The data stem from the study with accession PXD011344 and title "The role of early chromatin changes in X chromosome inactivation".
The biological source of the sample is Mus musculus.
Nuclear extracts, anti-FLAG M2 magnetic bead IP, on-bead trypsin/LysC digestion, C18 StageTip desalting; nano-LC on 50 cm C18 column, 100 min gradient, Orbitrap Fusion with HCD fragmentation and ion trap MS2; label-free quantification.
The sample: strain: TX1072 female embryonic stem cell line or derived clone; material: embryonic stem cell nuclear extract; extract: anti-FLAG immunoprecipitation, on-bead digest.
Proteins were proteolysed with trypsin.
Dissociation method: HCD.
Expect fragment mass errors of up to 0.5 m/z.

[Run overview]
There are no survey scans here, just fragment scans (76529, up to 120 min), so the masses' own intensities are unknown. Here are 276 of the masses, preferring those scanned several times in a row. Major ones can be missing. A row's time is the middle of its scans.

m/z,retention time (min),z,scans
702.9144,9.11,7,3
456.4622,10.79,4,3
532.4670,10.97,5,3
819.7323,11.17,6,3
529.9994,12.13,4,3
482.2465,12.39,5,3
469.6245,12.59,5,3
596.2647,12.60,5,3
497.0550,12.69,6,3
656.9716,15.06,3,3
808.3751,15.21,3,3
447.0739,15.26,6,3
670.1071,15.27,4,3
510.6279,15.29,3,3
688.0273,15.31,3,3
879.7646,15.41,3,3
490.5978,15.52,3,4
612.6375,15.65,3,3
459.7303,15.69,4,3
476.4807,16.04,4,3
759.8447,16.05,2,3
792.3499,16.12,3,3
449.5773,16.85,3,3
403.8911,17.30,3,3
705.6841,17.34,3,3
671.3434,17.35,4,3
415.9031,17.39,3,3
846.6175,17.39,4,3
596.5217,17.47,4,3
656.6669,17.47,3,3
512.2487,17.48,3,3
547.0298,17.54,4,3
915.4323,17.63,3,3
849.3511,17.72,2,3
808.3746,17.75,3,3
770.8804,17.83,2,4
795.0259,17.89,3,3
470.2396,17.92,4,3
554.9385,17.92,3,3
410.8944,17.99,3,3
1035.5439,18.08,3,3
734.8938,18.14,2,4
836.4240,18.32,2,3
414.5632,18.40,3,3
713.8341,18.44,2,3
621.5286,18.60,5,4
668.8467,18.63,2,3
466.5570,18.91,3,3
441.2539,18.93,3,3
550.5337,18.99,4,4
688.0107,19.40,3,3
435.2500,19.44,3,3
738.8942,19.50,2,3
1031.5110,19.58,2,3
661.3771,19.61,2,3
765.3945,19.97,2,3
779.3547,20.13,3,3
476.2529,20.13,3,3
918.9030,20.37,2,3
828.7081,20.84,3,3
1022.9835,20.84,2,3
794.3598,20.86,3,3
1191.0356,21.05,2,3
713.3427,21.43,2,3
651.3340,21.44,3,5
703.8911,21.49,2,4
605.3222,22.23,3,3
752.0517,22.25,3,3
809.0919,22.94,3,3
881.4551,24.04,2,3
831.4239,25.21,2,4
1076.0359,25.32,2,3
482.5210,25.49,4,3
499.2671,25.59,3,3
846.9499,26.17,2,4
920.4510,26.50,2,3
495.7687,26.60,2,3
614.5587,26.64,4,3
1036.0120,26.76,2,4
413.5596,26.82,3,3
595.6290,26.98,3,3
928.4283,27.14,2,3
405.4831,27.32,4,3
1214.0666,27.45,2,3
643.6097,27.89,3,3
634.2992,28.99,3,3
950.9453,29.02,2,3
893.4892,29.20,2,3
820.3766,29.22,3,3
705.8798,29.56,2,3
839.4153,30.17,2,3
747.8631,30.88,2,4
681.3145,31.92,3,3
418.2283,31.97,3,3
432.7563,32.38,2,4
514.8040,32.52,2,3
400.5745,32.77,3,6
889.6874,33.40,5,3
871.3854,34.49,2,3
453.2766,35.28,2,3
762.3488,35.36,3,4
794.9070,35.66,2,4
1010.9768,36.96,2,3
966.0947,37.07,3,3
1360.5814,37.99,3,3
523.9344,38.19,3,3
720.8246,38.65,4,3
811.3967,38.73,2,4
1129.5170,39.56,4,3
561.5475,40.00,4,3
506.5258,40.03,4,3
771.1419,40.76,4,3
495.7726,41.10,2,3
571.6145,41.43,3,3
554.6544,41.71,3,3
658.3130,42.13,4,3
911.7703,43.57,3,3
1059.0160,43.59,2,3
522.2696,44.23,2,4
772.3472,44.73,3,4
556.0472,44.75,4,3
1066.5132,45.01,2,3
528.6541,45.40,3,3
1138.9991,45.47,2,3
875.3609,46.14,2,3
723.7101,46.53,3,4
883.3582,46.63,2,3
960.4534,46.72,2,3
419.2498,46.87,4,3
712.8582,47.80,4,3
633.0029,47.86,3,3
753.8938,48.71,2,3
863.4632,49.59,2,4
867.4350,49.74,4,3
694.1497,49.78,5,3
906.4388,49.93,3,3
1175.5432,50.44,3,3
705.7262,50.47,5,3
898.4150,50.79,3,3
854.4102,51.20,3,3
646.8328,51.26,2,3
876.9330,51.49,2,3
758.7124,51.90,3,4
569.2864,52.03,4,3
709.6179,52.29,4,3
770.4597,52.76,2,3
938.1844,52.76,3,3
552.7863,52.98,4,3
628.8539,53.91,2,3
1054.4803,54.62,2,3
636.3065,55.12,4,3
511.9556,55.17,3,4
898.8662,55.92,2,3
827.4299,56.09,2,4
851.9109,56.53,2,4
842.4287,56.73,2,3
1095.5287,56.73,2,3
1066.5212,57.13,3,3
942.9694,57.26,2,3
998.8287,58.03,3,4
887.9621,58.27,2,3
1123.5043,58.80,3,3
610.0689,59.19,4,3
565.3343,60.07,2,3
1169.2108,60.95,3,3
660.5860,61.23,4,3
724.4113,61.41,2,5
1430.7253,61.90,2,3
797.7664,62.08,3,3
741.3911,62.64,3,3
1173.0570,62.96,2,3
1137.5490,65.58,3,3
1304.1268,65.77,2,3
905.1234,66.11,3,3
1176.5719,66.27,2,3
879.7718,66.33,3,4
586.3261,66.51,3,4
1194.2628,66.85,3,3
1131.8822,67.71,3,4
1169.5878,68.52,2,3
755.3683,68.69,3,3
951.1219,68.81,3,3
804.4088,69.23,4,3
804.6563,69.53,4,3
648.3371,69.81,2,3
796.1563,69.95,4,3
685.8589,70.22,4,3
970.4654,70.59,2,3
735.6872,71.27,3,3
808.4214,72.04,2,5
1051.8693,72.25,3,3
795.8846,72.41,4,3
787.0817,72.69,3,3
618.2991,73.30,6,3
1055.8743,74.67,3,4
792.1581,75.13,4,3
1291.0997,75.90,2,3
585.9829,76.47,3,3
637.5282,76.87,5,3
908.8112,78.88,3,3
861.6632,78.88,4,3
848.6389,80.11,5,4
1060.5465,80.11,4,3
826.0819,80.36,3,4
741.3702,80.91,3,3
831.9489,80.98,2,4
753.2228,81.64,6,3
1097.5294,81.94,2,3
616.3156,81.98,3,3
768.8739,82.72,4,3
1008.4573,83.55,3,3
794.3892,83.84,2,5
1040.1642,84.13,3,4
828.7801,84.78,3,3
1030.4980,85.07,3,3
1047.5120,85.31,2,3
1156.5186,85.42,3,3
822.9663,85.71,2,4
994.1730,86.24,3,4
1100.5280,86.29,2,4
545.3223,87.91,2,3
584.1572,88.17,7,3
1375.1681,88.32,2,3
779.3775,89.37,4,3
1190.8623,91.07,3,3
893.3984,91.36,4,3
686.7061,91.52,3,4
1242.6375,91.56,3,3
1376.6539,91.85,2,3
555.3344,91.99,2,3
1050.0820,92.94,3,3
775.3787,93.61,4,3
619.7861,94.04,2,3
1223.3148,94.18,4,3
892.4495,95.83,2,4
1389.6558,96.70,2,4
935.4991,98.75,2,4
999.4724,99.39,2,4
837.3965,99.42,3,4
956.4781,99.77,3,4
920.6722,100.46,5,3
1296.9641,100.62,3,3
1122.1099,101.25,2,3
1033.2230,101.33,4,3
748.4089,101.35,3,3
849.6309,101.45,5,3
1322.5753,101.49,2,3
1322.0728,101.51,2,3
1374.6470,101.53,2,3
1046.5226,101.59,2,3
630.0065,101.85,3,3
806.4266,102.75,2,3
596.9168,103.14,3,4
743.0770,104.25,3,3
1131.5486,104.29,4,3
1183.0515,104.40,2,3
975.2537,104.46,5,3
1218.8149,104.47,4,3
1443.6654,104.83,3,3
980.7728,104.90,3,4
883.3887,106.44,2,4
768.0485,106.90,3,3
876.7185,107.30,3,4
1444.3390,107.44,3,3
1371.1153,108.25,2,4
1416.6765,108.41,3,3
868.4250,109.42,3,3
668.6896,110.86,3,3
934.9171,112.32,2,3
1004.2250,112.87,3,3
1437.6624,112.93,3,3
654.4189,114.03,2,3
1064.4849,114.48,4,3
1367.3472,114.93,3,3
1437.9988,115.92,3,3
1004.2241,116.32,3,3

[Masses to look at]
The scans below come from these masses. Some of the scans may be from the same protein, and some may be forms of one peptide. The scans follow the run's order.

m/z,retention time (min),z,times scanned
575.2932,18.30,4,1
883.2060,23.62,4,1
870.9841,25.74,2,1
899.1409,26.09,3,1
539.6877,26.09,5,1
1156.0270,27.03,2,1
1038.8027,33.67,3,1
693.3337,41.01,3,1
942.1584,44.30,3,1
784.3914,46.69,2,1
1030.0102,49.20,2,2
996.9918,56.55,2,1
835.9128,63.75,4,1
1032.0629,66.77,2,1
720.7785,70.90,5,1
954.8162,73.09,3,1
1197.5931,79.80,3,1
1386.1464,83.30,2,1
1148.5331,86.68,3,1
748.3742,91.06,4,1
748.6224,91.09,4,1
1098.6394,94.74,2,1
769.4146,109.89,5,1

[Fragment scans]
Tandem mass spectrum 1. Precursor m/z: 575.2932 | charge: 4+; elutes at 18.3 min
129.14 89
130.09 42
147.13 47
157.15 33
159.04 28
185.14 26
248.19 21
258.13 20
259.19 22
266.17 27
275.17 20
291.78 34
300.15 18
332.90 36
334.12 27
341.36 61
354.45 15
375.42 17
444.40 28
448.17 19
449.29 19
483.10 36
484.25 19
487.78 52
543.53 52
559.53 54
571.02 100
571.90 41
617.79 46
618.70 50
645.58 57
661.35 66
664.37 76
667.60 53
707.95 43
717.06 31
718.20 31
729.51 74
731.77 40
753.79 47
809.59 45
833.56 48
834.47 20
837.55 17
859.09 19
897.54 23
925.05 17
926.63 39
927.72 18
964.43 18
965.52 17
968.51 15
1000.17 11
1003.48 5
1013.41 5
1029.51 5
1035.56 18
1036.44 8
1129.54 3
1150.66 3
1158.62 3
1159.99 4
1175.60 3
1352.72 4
Suggested sequence: HKALEEEIENHATDVHQAVK, probability 99%
Source protein: Microtubule-actin cross-linking factor 1, isoforms 6/7 (Macf1, Q69ZZ9)
Fragment annotation:
- 129.14: y1-H2O
- 147.13: y1
- 159.04: y3^2
- 248.19: b2-H2O
- 266.17: b2
- 291.78: y5^2
- 300.15: y3-NH3
- 341.36: y6^2
- 444.40: b11^3 or y12-H2O^3
- 449.29: y8^2
- 571.02: parent-H2O^4
- 618.70: b16^3
- 661.35: b17^3
- 731.77: y13^2
- 809.59: b14^2
- 837.55: b7
- 859.09: b15^2
- 897.54: y8
- 925.05: y16^2
- 968.51: y9
- 1175.60: b10-H2O

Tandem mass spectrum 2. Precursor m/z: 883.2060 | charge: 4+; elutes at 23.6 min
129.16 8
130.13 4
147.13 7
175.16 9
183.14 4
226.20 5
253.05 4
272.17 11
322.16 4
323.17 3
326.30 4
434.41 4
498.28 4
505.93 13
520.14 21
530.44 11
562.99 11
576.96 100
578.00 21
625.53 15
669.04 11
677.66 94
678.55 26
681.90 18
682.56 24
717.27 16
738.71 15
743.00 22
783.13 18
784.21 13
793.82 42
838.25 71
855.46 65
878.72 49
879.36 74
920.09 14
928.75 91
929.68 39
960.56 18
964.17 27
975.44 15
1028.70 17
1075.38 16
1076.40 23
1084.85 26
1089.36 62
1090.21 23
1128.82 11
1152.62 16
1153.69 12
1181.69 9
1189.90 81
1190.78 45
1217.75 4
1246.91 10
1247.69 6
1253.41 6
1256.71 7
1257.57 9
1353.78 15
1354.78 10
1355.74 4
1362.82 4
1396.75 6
Suggested sequence: GPLRQTFTHNPLLQHDPSHPPKAPNSNNSSIK, probability 90%
Source protein: Mitochondrial inner membrane protein OXA1L (Oxa1l, Q8BGA9)
Fragment annotation:
- 129.16: y1-H2O
- 147.13: y1
- 434.41: y4
- 520.14: b9^2
- 530.44: y5-H2O
- 576.96: b10^2
- 625.53: b11^2
- 677.66: y13^2
- 681.90: b12^2
- 738.71: b13^2
- 793.82: y22^3
- 838.25: y16^2
- 878.72: parent-H2O^4
- 928.75: b16^2
- 960.56: y9
- 964.17: y18^2
- 1084.85: y20^2
- 1089.36: b19^2
- 1128.82: b20-H2O^2 or b31^3
- 1152.62: b10
- 1153.69: b10 13C
- 1189.90: y22^2
- 1246.91: y23^2
- 1256.71: y12
- 1353.78: y13
- 1354.78: y13 13C
- 1362.82: b12

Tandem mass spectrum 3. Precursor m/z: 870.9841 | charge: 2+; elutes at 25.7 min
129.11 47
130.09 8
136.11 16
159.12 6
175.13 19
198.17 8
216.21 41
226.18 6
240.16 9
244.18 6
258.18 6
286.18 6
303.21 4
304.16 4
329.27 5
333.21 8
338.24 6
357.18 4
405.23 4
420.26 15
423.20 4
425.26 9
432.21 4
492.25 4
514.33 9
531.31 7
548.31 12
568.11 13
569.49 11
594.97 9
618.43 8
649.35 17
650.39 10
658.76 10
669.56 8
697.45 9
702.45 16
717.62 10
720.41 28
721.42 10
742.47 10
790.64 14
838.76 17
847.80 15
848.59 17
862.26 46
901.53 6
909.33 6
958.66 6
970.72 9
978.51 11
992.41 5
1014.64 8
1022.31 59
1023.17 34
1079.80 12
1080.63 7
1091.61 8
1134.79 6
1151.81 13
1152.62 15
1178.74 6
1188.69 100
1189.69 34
Suggested sequence: [Gln->pyro-Glu]-QLISKPLSSSVSNNKR, probability 99%
Source protein: YTH domain-containing protein 1 (Ythdc1, E9Q5K9)
Fragment annotation:
- 175.13: y1
- 286.18: y2-NH3
- 303.21: y2
- 338.24: b3
- 425.26: b4
- 514.33: y4-NH3
- 531.31: y4
- 594.97: y11^2
- 618.43: y5
- 658.76: y12^2
- 702.45: y13^2
- 717.62: y6
- 862.26: parent-H2O^2
- 978.51: y9
- 1091.61: y10
- 1188.69: y11
- 1189.69: y11 13C

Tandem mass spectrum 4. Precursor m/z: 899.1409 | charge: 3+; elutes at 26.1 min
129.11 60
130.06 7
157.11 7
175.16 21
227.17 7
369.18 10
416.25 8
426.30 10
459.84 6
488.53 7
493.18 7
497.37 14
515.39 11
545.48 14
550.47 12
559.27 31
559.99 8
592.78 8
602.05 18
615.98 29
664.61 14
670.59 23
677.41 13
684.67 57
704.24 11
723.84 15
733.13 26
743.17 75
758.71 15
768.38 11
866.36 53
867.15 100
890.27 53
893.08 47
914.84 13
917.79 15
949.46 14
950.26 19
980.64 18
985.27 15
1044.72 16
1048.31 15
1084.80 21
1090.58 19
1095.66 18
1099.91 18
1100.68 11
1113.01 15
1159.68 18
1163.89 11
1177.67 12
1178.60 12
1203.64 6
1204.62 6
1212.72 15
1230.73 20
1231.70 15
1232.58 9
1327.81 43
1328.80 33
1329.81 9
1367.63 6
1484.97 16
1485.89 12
Suggested sequence: TIRDDHELHIHPASVLYAEKPPR selected as M+1, probability 99%
Source protein: Probable ATP-dependent RNA helicase DHX35 (Dhx35, A2ACQ1)
Fragment annotation:
- 157.11: y1-H2O
- 175.16: y1
- 369.18: y3
- 497.37: y4
- 559.27: b9^2
- 615.98: y11^2 or b10^2
- 664.61: y12^2
- 684.67: b11^2
- 723.84: b12-H2O^2 or y13-H2O^2
- 733.13: y13^2 or b12^2
- 768.38: b13^2
- 893.08: parent-H2O^3
- 914.84: y16^2
- 980.64: b8
- 1090.58: b19-H2O^2
- 1099.91: b19^2
- 1159.68: y10
- 1163.89: b20^2
- 1230.73: y11 or b10
- 1327.81: y12
- 1328.80: y12 13C
- 1367.63: b11

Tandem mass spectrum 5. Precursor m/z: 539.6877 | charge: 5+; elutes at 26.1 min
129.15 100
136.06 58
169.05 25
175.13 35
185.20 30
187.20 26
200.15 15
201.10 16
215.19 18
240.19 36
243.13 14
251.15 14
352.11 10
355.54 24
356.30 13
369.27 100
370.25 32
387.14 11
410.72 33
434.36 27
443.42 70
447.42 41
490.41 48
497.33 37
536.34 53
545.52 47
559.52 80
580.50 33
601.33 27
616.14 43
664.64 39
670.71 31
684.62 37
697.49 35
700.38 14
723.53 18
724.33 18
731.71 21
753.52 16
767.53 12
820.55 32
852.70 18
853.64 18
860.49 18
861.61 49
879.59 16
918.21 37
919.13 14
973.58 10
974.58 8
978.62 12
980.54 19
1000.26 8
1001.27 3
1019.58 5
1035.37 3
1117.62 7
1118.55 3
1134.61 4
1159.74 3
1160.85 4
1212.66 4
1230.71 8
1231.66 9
Suggested sequence: TIRDDHELHIHPASVLYAEKPPR, probability 99%
Source protein: Probable ATP-dependent RNA helicase DHX35 (Dhx35, A2ACQ1)
Fragment annotation:
- 136.06: immonium Y
- 175.13: y1
- 185.20: y3^2
- 187.20: a2
- 215.19: b2
- 369.27: y3
- 370.25: y3 13C
- 434.36: b7^2
- 443.42: y12^3
- 497.33: y4
- 536.34: parent-H2O^5
- 559.52: b9^2
- 580.50: y10^2
- 601.33: b5
- 616.14: y11^2 or b10^2
- 664.64: y12^2
- 684.62: b11^2
- 697.49: y6
- 852.70: b15-H2O^2
- 860.49: y7
- 861.61: b15^2
- 918.21: b16^2
- 973.58: y8
- 974.58: y8 13C
- 980.54: b8
- 1035.37: b18^2
- 1117.62: b9
- 1118.55: b9 13C
- 1159.74: y10
- 1231.66: y21-H2O^2

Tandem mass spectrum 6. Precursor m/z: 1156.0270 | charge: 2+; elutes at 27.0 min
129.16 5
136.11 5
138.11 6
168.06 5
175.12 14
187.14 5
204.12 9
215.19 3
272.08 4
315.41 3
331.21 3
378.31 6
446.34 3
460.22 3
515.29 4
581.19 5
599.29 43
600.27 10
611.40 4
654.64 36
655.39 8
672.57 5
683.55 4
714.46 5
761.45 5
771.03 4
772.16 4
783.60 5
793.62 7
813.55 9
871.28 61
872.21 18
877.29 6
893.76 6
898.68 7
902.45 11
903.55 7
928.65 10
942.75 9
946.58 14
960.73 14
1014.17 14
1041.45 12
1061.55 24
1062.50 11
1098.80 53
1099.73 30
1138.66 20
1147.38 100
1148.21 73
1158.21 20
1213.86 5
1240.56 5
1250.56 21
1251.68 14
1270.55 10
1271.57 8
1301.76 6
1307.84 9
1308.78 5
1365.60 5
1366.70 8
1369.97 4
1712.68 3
Suggested sequence: DVYLSPRDDGYSTKDSYSSR, probability 90%
Source protein: RNA binding motif protein, X-linked-like-1 (Rbmxl1, Q91VM5) (or a close relative)
Fragment annotation:
- 136.11: immonium Y
- 175.12: y1
- 187.14: a2
- 215.19: b2
- 331.21: y3-H2O
- 378.31: b3
- 581.19: y5-H2O
- 599.29: y5
- 600.27: y5 13C
- 683.55: y12^2
- 714.46: y6
- 813.55: b7-H2O
- 946.58: b8
- 1061.55: b9
- 1062.50: b9 13C
- 1098.80: y19^2
- 1147.38: parent-H2O^2
- 1250.56: y11
- 1251.68: y11 13C
- 1365.60: y12
- 1712.68: b15

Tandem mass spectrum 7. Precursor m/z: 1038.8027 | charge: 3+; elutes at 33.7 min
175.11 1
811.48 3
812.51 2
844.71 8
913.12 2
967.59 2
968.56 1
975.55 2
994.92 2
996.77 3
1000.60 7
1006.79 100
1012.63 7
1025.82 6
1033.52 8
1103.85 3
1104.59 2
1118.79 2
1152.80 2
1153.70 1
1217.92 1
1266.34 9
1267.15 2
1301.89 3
Suggested sequence: RKISNDMEEMCGILDLYMYEDLNYR, probability 90%
Source protein: Disks large homolog 5 N-terminal domain-containing protein (5033421C21Rik, Q9CU95)
Fragment annotation:
- 1006.79: y16^2 or b17^2
- 1266.34: y9 or b21-H2O^2

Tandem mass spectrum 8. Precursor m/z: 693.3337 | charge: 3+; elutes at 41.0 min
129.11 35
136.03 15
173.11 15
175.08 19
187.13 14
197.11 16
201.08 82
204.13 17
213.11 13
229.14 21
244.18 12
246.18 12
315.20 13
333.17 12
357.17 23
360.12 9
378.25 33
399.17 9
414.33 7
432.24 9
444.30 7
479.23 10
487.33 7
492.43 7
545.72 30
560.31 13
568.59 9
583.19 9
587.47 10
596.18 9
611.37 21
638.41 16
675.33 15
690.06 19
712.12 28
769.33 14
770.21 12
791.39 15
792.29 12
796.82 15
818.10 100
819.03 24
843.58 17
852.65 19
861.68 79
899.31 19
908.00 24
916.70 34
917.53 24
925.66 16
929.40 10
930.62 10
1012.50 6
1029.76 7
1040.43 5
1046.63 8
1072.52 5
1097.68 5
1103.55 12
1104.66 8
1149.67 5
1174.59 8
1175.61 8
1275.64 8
Suggested sequence: DLQSPDFTAGFHSDKVEGK, probability 99%
Source protein: Inhibitor of Bruton tyrosine kinase (Ibtk, Q6ZPR6)
Fragment annotation:
- 129.11: y1-H2O
- 187.13: y2-NH3
- 201.08: a2
- 204.13: y2
- 229.14: b2
- 315.20: y3-H2O
- 333.17: y3
- 357.17: b3
- 414.33: y4-H2O
- 432.24: y4
- 444.30: b4
- 479.23: b9-H2O^2
- 545.72: y15^3
- 560.31: y5
- 638.41: y12^2
- 675.33: y6
- 712.12: y13^2
- 769.33: y14^2
- 818.10: y15^2
- 861.68: y16^2
- 899.31: y8
- 916.70: y17-H2O^2
- 925.66: y17^2
- 929.40: b17-NH3^2 or b17-H2O^2
- 1046.63: y9
- 1103.55: y10
- 1104.66: y10 13C
- 1174.59: y11
- 1175.61: y11 13C
- 1275.64: y12

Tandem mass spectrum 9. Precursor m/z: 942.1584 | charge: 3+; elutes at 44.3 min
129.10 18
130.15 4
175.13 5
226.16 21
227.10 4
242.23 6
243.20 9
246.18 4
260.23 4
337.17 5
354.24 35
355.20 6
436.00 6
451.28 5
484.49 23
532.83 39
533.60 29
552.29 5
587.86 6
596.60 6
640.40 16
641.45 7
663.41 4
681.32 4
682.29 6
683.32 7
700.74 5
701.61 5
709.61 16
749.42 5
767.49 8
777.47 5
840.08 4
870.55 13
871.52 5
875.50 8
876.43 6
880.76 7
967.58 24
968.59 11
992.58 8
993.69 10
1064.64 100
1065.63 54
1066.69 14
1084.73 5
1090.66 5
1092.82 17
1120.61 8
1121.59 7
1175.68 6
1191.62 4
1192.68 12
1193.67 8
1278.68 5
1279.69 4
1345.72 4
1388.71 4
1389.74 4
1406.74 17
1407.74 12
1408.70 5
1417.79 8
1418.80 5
Suggested sequence: MKMGHFEMVTTLLAAAVLMDIFQVK, probability 85%
Source protein: Ecto-ADP-ribosyltransferase 3 (Art3, Q8R2G4)
Fragment annotation:
- 242.23: b2-H2O
- 243.20: b2-NH3
- 246.18: y2
- 260.23: b2
- 749.42: y6
- 992.58: b8
- 993.69: y8
- 1092.82: y9
- 1120.61: y20^2
- 1175.68: b10-NH3
- 1192.68: b10
- 1193.67: b10 13C
- 1389.74: b12-NH3
- 1406.74: b12
- 1407.74: b12 13C

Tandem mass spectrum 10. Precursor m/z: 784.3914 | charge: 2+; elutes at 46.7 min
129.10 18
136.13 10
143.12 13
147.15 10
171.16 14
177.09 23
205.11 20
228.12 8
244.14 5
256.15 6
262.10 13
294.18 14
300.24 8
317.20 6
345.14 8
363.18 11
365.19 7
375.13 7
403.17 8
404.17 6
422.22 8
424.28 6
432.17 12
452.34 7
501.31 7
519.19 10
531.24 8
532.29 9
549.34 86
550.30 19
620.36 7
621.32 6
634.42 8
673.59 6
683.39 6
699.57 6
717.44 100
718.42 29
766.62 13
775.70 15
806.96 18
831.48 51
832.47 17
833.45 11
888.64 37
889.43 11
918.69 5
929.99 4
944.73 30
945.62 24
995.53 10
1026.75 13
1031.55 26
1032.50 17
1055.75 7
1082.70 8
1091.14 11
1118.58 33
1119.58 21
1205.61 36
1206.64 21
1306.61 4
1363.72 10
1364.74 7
Suggested sequence: GFGTSSSLNPAPSAFK, probability 99%
Source protein: Nuclear pore complex protein Nup153 (Nup153, E9Q3G8)
Fragment annotation:
- 129.10: y1-H2O
- 147.15: y1
- 177.09: a2
- 205.11: b2
- 244.14: b3-H2O
- 262.10: b3
- 294.18: y2
- 345.14: b4-H2O
- 363.18: b4
- 365.19: y3
- 422.22: a5
- 432.17: b5-H2O
- 452.34: y4
- 519.19: b6-H2O
- 531.24: y5-H2O
- 532.29: y5-NH3
- 549.34: y5
- 550.30: y5 13C
- 620.36: y6
- 717.44: y7
- 718.42: y7 13C
- 775.70: parent-H2O^2
- 831.48: y8
- 832.47: y8 13C
- 944.73: y9
- 1031.55: y10
- 1032.50: y10 13C
- 1118.58: y11
- 1119.58: y11 13C
- 1205.61: y12
- 1206.64: y12 13C
- 1306.61: y13
- 1363.72: y14
- 1364.74: y14 13C

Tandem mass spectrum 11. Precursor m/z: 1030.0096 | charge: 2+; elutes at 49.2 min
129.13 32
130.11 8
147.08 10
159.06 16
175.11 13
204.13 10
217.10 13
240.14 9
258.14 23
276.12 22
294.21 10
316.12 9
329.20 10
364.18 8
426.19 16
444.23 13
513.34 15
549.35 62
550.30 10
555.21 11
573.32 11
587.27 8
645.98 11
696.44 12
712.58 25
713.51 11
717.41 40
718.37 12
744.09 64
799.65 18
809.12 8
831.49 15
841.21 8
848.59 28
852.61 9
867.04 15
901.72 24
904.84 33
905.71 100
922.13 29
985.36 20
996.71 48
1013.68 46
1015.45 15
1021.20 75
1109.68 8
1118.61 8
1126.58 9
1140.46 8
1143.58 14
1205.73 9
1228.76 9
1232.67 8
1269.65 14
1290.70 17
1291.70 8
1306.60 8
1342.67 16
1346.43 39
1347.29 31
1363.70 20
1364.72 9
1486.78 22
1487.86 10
Relative to scan 10, the neutral mass is about 491.24 Da heavier. The peaks in common include scan 10's y1, y2, y7, y8, y11, y12, y13 and y14. Shifted by that mass: that scan's b2 to 696.44 (b6 here).
Suggested sequence: SEFKGFGTSSSLNPAPSAFK, probability 99%
Source protein: Nuclear pore complex protein Nup153 (Nup153, E9Q3G8)
Fragment annotation:
- 129.13: y1-H2O
- 147.08: y1
- 217.10: b2
- 276.12: y2-H2O
- 294.21: y2
- 364.18: b3
- 549.35: y5 or b5
- 696.44: b6
- 717.41: y7
- 718.37: y7 13C
- 831.49: y8
- 848.59: y17^2
- 922.13: y18^2
- 1021.20: parent-H2O^2
- 1118.61: y11
- 1205.73: y12
- 1228.76: b12
- 1306.60: y13
- 1342.67: b13
- 1363.70: y14
- 1364.72: y14 13C

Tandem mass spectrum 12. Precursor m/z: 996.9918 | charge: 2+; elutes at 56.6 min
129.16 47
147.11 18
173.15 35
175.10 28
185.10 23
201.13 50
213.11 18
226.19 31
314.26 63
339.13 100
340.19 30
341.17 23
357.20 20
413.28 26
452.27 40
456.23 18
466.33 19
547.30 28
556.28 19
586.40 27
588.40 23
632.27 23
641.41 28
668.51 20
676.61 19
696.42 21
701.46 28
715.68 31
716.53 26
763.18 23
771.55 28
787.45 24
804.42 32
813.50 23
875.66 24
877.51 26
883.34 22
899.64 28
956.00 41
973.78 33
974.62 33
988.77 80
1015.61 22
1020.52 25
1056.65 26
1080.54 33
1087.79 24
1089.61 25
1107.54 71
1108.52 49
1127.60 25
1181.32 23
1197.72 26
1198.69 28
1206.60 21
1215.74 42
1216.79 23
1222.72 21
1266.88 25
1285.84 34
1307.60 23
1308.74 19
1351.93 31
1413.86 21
Suggested sequence: TVLVASDTVSCLEQGNNSR, probability 90%
Source protein: Chromosome-associated kinesin KIF4 (Kif4, P33174)
Fragment annotation:
- 173.15: a2
- 175.10: y1
- 201.13: b2
- 314.26: b3
- 413.28: b4
- 466.33: b5-H2O
- 547.30: y5
- 668.51: b7-H2O
- 787.45: b8
- 804.42: y7
- 1020.52: y9
- 1107.54: y10
- 1108.52: y10 13C
- 1206.60: y11
- 1307.60: y12
- 1308.74: y12 13C

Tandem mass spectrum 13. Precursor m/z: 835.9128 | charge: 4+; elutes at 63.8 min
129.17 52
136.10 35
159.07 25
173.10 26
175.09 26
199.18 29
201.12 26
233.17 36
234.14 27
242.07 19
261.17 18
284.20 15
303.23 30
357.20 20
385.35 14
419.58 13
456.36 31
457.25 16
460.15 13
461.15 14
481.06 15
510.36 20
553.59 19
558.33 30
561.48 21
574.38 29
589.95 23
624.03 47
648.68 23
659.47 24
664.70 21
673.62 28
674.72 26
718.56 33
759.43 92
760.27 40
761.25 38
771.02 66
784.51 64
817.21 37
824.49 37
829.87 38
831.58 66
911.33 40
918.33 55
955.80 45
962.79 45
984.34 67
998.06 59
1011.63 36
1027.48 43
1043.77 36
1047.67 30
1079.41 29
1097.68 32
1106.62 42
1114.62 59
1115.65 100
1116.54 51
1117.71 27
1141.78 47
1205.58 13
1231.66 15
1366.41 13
Suggested sequence: FIEHLLHKEVVASEMVEELGMEENQDKR selected as M+1, probability 90%
Source protein: Coiled-coil domain containing 191 (Ccdc191, J3QQ27)
Fragment annotation:
- 175.09: y1
- 233.17: a2
- 261.17: b2
- 303.23: y2
- 574.38: b9^2
- 624.03: b10^2
- 664.70: b17^3 or b11-H2O^2
- 673.62: b11^2
- 817.21: b14^2
- 918.33: y7
- 962.79: y16^2
- 984.34: y25^3
- 998.06: y17^2
- 1027.48: y26^3
- 1047.67: y18^2
- 1106.62: y9

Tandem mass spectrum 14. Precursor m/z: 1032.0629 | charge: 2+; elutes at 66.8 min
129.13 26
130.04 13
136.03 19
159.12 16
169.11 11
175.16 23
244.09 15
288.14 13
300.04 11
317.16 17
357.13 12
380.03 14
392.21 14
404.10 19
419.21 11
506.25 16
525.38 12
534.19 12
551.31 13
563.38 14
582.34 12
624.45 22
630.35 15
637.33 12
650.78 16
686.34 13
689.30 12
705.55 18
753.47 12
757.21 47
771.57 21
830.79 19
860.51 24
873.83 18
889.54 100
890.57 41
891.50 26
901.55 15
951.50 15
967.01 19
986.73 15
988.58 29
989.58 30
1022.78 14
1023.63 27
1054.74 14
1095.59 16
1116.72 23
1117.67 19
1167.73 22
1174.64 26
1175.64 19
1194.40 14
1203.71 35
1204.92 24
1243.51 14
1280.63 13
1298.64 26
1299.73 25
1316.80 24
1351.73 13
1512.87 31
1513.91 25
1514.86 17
Suggested sequence: MANSFPVLSKVPGYGLQVR, probability 99%
Source protein: Pre-mRNA-splicing factor CWC25 homolog (Cwc25, Q9DBF7)
Fragment annotation:
- 136.03: immonium Y
- 175.16: y1 or a2
- 300.04: b3-NH3
- 317.16: b3
- 404.10: b4
- 534.19: b5-NH3
- 551.31: b5
- 630.35: b6-H2O
- 757.21: y14^2
- 830.79: y15^2
- 860.51: b8
- 889.54: y8
- 890.57: y8 13C
- 988.58: y9
- 1116.72: y10
- 1117.67: y10 13C
- 1174.64: b11
- 1175.64: b11 13C
- 1203.71: y11
- 1316.80: y12
- 1512.87: y14
- 1513.91: y14 13C

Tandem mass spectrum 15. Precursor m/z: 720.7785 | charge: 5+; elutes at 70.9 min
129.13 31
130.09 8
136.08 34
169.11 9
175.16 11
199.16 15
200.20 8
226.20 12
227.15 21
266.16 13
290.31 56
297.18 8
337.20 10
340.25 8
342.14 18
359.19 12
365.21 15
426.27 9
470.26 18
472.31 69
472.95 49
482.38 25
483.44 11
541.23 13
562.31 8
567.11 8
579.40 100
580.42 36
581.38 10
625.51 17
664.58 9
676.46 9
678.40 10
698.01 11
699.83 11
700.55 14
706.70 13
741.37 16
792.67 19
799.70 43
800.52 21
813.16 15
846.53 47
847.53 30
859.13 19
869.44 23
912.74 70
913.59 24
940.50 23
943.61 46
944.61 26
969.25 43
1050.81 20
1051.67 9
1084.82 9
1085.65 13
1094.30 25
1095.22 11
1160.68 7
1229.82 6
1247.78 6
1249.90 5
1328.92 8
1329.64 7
Suggested sequence: unidentified

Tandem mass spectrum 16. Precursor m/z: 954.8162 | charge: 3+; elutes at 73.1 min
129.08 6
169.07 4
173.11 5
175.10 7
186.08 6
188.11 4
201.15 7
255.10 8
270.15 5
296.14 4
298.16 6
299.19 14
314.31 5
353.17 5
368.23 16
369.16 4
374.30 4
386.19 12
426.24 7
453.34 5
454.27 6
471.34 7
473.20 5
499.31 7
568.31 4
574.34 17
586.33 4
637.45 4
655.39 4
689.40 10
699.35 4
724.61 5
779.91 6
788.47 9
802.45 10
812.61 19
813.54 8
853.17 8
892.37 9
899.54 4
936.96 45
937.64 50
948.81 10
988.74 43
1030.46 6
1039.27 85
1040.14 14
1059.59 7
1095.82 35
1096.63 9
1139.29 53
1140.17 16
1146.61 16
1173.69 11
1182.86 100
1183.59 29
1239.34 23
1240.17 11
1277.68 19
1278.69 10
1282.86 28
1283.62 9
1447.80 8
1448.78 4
Suggested sequence: IGQSLSSLTCPAEQGIMSEKLDSLQAR, probability 99%
Source protein: Microtubule-actin cross-linking factor 1, isoforms 6/7 (Macf1, Q69ZZ9)
Fragment annotation:
- 175.10: y1
- 299.19: b3
- 368.23: b4-H2O
- 374.30: y3
- 386.19: b4
- 471.34: a5
- 499.31: b5
- 568.31: b6-H2O
- 574.34: y5
- 586.33: b6
- 655.39: b7-H2O
- 689.40: y6
- 699.35: b14-H2O^2
- 724.61: y13^2
- 788.47: y14^2
- 802.45: y7
- 853.17: y15^2
- 936.96: y17^2
- 948.81: parent-H2O^3
- 988.74: y18^2
- 1039.27: y19^2
- 1059.59: y9
- 1095.82: y20^2
- 1139.29: y21^2
- 1146.61: y10
- 1173.69: y22-H2O^2
- 1182.86: y22^2
- 1239.34: y23^2
- 1277.68: y11
- 1278.69: y11 13C
- 1282.86: y24^2
- 1447.80: y13
- 1448.78: y13 13C

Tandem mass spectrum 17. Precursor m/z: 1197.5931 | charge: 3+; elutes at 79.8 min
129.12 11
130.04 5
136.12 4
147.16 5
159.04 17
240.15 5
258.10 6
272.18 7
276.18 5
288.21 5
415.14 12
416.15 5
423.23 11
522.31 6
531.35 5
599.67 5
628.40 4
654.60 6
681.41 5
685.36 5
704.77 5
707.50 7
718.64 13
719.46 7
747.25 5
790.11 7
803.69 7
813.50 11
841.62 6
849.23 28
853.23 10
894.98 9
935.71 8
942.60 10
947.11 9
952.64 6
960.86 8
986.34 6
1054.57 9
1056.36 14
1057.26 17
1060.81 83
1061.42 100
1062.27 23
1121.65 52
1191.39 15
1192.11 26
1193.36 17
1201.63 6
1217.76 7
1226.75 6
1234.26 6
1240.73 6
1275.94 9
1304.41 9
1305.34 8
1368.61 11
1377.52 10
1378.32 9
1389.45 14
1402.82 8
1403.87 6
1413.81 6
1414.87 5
Suggested sequence: LDWMYQGPGGMVNRDEYLLGRPIDKYVFEK selected as M+1, probability 90%
Source protein: Pre-mRNA-splicing factor CWC25 homolog (Cwc25, Q9DBF7)
Fragment annotation:
- 129.12: y1-H2O
- 136.12: immonium Y
- 147.16: y1
- 159.04: immonium W
- 258.10: y2-H2O
- 276.18: y2
- 415.14: b3
- 423.23: y3
- 522.31: y4
- 681.41: a5
- 685.36: y5
- 813.50: y6
- 935.71: y15^2
- 1054.57: b18-H2O^2
- 1121.65: y28^3 or y9-NH3
- 1191.39: parent-H2O^3
- 1217.76: b21-H2O^2
- 1226.75: b21^2
- 1234.26: y20-H2O^2
- 1368.61: y24-H2O^2 or y24-NH3^2
- 1377.52: y24^2
- 1389.45: b24^2

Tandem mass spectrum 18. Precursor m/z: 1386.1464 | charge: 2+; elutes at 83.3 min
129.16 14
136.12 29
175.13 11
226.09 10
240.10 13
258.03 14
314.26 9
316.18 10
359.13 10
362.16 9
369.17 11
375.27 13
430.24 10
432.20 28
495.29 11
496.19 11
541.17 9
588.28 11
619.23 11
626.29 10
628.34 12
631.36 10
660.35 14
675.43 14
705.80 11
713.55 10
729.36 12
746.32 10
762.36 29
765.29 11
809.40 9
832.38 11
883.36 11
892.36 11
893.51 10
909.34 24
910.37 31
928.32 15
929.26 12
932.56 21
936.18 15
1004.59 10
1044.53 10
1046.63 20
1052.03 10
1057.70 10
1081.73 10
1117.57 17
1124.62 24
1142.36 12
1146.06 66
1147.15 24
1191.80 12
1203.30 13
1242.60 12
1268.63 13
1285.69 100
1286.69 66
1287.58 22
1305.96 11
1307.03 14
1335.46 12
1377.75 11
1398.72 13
Suggested sequence: EQESGFSYPNFSIPAANGLSSGVGGGGGK, probability 99%
Source protein: Nuclear pore complex protein Nup153 (Nup153, E9Q3G8)
Fragment annotation:
- 129.16: y1-H2O
- 136.12: immonium Y
- 240.10: b2-H2O
- 258.03: b2
- 359.13: a3
- 369.17: b3-H2O
- 375.27: y5
- 432.20: y6
- 588.28: y8
- 660.35: b6-H2O
- 675.43: y9
- 762.36: y10
- 765.29: b7
- 910.37: b8-H2O
- 928.32: b8
- 932.56: y12
- 1046.63: y13
- 1117.57: y14
- 1268.63: b11-H2O or y16-NH3
- 1285.69: y16
- 1398.72: y17

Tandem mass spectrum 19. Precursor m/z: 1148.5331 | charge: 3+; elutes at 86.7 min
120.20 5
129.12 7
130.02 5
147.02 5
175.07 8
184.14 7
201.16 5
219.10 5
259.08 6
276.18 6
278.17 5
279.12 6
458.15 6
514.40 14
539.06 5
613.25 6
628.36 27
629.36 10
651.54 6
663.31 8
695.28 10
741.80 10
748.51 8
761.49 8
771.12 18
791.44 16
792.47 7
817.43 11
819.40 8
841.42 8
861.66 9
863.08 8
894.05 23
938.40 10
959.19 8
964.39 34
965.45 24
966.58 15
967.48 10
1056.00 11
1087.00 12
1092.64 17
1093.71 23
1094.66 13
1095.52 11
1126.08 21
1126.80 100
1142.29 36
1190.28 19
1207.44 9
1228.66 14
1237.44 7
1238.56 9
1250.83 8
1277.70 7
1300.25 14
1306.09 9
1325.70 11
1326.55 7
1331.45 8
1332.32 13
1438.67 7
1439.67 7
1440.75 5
Suggested sequence: unassigned

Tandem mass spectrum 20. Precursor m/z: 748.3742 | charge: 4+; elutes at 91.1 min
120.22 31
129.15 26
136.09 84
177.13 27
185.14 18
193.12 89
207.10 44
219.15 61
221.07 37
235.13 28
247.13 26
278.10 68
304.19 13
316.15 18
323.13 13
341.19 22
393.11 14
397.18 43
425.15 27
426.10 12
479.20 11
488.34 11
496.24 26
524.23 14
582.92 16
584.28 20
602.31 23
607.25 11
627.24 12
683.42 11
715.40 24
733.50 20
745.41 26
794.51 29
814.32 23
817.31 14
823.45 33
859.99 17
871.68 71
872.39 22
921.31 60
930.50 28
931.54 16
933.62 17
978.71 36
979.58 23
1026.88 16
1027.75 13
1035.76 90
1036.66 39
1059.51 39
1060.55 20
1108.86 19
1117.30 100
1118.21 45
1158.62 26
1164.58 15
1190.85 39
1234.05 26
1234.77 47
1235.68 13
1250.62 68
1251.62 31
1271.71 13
Suggested sequence: GYGFVSFYNDVDVQKIVESQINFHGK, probability 99%
Source protein: Deleted in azoospermia-like (Dazl, Q64368)
Fragment annotation:
- 120.22: immonium F
- 129.15: y1-H2O
- 136.09: immonium Y
- 193.12: a2
- 221.07: b2
- 278.10: b3
- 323.13: y3-H2O
- 341.19: y3
- 425.15: b4
- 488.34: y4
- 496.24: a5
- 524.23: b5
- 584.28: y5-H2O
- 602.31: y5
- 715.40: y6
- 814.32: y14^2
- 823.45: y21^3
- 871.68: y15^2
- 921.31: b8 or y16^2
- 930.50: y8
- 931.54: y8 13C
- 978.71: y17^2
- 1035.76: y18^2
- 1059.51: y9
- 1060.55: y9 13C
- 1117.30: y19^2
- 1158.62: y10
- 1190.85: y20^2
- 1234.05: y21^2
- 1271.71: y11

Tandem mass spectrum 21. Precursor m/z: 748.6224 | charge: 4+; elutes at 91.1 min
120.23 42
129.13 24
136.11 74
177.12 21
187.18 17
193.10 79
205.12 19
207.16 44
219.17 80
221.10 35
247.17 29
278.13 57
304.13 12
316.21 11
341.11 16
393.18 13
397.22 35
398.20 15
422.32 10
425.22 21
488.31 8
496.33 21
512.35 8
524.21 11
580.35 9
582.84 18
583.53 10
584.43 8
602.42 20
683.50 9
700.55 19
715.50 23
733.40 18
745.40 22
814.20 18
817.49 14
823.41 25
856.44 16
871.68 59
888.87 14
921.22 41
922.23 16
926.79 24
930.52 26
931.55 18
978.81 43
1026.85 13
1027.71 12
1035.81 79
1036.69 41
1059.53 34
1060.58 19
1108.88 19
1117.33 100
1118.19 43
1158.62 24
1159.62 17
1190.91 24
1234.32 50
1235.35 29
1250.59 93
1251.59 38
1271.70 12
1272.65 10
Suggested sequence: GYGFVSFYNDVDVQKIVESQINFHGK selected as M+1, probability 80% or GYGFVSFYN[Deamidated]DVDVQKIVESQINFHGK, probability 5%
Source protein: Deleted in azoospermia-like (Dazl, Q64368)
Fragment annotation (top candidate):
- 120.23: immonium F
- 129.13: y1-H2O
- 136.11: immonium Y
- 187.18: y2-NH3
- 193.10: a2
- 221.10: b2
- 278.13: b3
- 341.11: y3
- 397.22: a4
- 422.32: y7^2
- 425.22: b4
- 488.31: y4
- 524.21: b5
- 602.42: y5
- 700.55: y12^2
- 715.50: y6
- 745.40: y19^3
- 814.20: y14^2
- 823.41: y21^3
- 856.44: y22^3
- 871.68: y15^2
- 921.22: y16^2
- 930.52: y8
- 931.55: y8 13C
- 978.81: y17^2 or y25^3
- 1035.81: y18^2
- 1059.53: y9
- 1060.58: y9 13C
- 1117.33: y19^2
- 1158.62: y10
- 1159.62: y10 13C
- 1190.91: y20^2
- 1234.32: y21^2
- 1271.70: y11
- 1272.65: y11 13C

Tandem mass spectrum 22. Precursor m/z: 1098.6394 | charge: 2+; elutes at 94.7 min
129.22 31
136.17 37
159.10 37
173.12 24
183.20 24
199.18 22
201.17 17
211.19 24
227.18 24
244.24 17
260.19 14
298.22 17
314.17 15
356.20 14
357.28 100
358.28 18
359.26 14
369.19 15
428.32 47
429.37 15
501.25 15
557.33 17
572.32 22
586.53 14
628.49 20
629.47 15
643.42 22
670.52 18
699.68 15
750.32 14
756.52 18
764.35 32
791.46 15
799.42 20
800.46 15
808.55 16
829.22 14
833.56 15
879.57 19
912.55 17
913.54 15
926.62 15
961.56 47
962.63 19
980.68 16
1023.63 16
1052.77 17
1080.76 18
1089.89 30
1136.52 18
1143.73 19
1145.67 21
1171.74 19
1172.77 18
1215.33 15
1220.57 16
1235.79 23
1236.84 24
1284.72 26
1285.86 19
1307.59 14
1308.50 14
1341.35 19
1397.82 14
Suggested sequence: SREIFLSQPILLELEAPLK, probability 99%
Source protein: Serine/threonine-protein phosphatase PP1-alpha catalytic subunit (Ppp1ca, P62137) (or a close relative)
Fragment annotation:
- 129.22: y1-H2O
- 227.18: b2-NH3
- 244.24: b2
- 260.19: y2
- 356.20: b3-NH3
- 357.28: y3
- 358.28: y3 13C
- 428.32: y4
- 429.37: y4 13C
- 557.33: y5
- 586.53: b10^2
- 670.52: y6
- 764.35: b13^2
- 799.42: y7
- 833.56: b7
- 912.55: y8
- 961.56: b8
- 962.63: b8 13C
- 1089.89: parent-H2O^2
- 1171.74: b10
- 1172.77: b10 13C
- 1235.79: y11
- 1284.72: b11
- 1285.86: b11 13C
- 1397.82: b12

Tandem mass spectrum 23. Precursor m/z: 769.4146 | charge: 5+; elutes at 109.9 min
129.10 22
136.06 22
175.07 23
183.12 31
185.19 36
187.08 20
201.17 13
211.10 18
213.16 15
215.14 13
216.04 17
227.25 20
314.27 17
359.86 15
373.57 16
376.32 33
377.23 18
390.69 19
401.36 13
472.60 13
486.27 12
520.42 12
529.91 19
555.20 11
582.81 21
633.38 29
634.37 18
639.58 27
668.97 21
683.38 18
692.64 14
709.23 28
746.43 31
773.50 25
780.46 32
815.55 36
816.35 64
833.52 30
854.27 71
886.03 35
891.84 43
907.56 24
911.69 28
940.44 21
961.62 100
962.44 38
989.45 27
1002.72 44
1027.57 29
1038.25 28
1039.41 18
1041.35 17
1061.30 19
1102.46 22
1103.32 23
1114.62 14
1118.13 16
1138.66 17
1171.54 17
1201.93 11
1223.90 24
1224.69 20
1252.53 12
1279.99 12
Suggested sequence: SREIFLSQPILLELEAPLKICGDIHGQYYDLLR, probability 99%
Source protein: Serine/threonine-protein phosphatase PP1-alpha catalytic subunit (Ppp1ca, P62137) (or a close relative)
Fragment annotation:
- 136.06: immonium Y
- 175.07: y1
- 187.08: b3^2
- 201.17: y3^2
- 401.36: y3
- 486.27: b4
- 529.91: b9^2
- 582.81: y9^2
- 633.38: b5
- 639.58: y10^2
- 668.97: y17^3
- 692.64: y18^3
- 746.43: b6
- 816.35: y21^3
- 833.52: b7
- 854.27: y22^3
- 891.84: y23^3
- 911.69: b16-H2O^2
- 961.62: b8 or y25^3
- 1002.72: y17^2
- 1027.57: y8
- 1038.25: y18^2
- 1102.46: y19^2
- 1223.90: y21^2 or b32^3

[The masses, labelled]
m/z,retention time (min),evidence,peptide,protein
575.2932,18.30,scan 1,HKALEEEIENHATDVHQAVK,Macf1
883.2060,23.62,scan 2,GPLRQTFTHNPLLQHDPSHPPKAPNSNNSSIK,Oxa1l
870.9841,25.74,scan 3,[Gln->pyro-Glu]-QLISKPLSSSVSNNKR,Ythdc1
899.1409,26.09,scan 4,TIRDDHELHIHPASVLYAEKPPR selected as M+1,Dhx35
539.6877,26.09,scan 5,TIRDDHELHIHPASVLYAEKPPR,Dhx35
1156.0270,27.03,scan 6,DVYLSPRDDGYSTKDSYSSR,Rbmxl1 (or a close relative)
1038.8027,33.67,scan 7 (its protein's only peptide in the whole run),RKISNDMEEMCGILDLYMYEDLNYR,Disks large homolog 5 N-terminal domain-containing protein (Q9CU95) (rests on one peptide)
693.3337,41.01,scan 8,DLQSPDFTAGFHSDKVEGK,Ibtk
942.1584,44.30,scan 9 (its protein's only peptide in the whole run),MKMGHFEMVTTLLAAAVLMDIFQVK,Art3 (rests on one peptide)
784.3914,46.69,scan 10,GFGTSSSLNPAPSAFK,Nup153
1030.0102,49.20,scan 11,SEFKGFGTSSSLNPAPSAFK,Nup153
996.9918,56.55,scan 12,TVLVASDTVSCLEQGNNSR,Kif4
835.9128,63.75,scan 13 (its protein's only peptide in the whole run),FIEHLLHKEVVASEMVEELGMEENQDKR selected as M+1,Ccdc191 (rests on one peptide)
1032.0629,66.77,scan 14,MANSFPVLSKVPGYGLQVR,Cwc25
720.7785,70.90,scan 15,unlabelled,-
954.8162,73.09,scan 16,IGQSLSSLTCPAEQGIMSEKLDSLQAR,Macf1
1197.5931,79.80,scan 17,LDWMYQGPGGMVNRDEYLLGRPIDKYVFEK selected as M+1,Cwc25
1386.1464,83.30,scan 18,EQESGFSYPNFSIPAANGLSSGVGGGGGK,Nup153
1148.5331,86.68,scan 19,unlabelled,-
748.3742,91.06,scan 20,GYGFVSFYNDVDVQKIVESQINFHGK,Dazl
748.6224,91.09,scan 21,GYGFVSFYNDVDVQKIVESQINFHGK selected as M+1 (modification uncertain),Dazl
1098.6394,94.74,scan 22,SREIFLSQPILLELEAPLK,Ppp1ca (or a close relative)
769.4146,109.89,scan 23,SREIFLSQPILLELEAPLKICGDIHGQYYDLLR,Ppp1ca (or a close relative)

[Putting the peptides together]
- Scans 1 and 16: 2 peptides of Microtubule-actin cross-linking factor 1, isoforms 6/7 (Macf1, Q69ZZ9). These scans cover residues 1309-1355 of its 3305 residues.
- Scans 10, 11 and 18: 3 peptides of Nuclear pore complex protein Nup153 (Nup153, E9Q3G8). These scans cover residues 419-447 and 874-893 of its 1462 residues.
- Scans 14 and 17: 2 peptides of Pre-mRNA-splicing factor CWC25 homolog (Cwc25, Q9DBF7). These scans cover residues 70-99 and 214-232 of its 416 residues.
- Scans 22 and 23: 2 peptides of Serine/threonine-protein phosphatase PP1-alpha catalytic subunit (Ppp1ca, P62137). These scans cover residues 42-74 of its 330 residues. Each could also come from a close relative.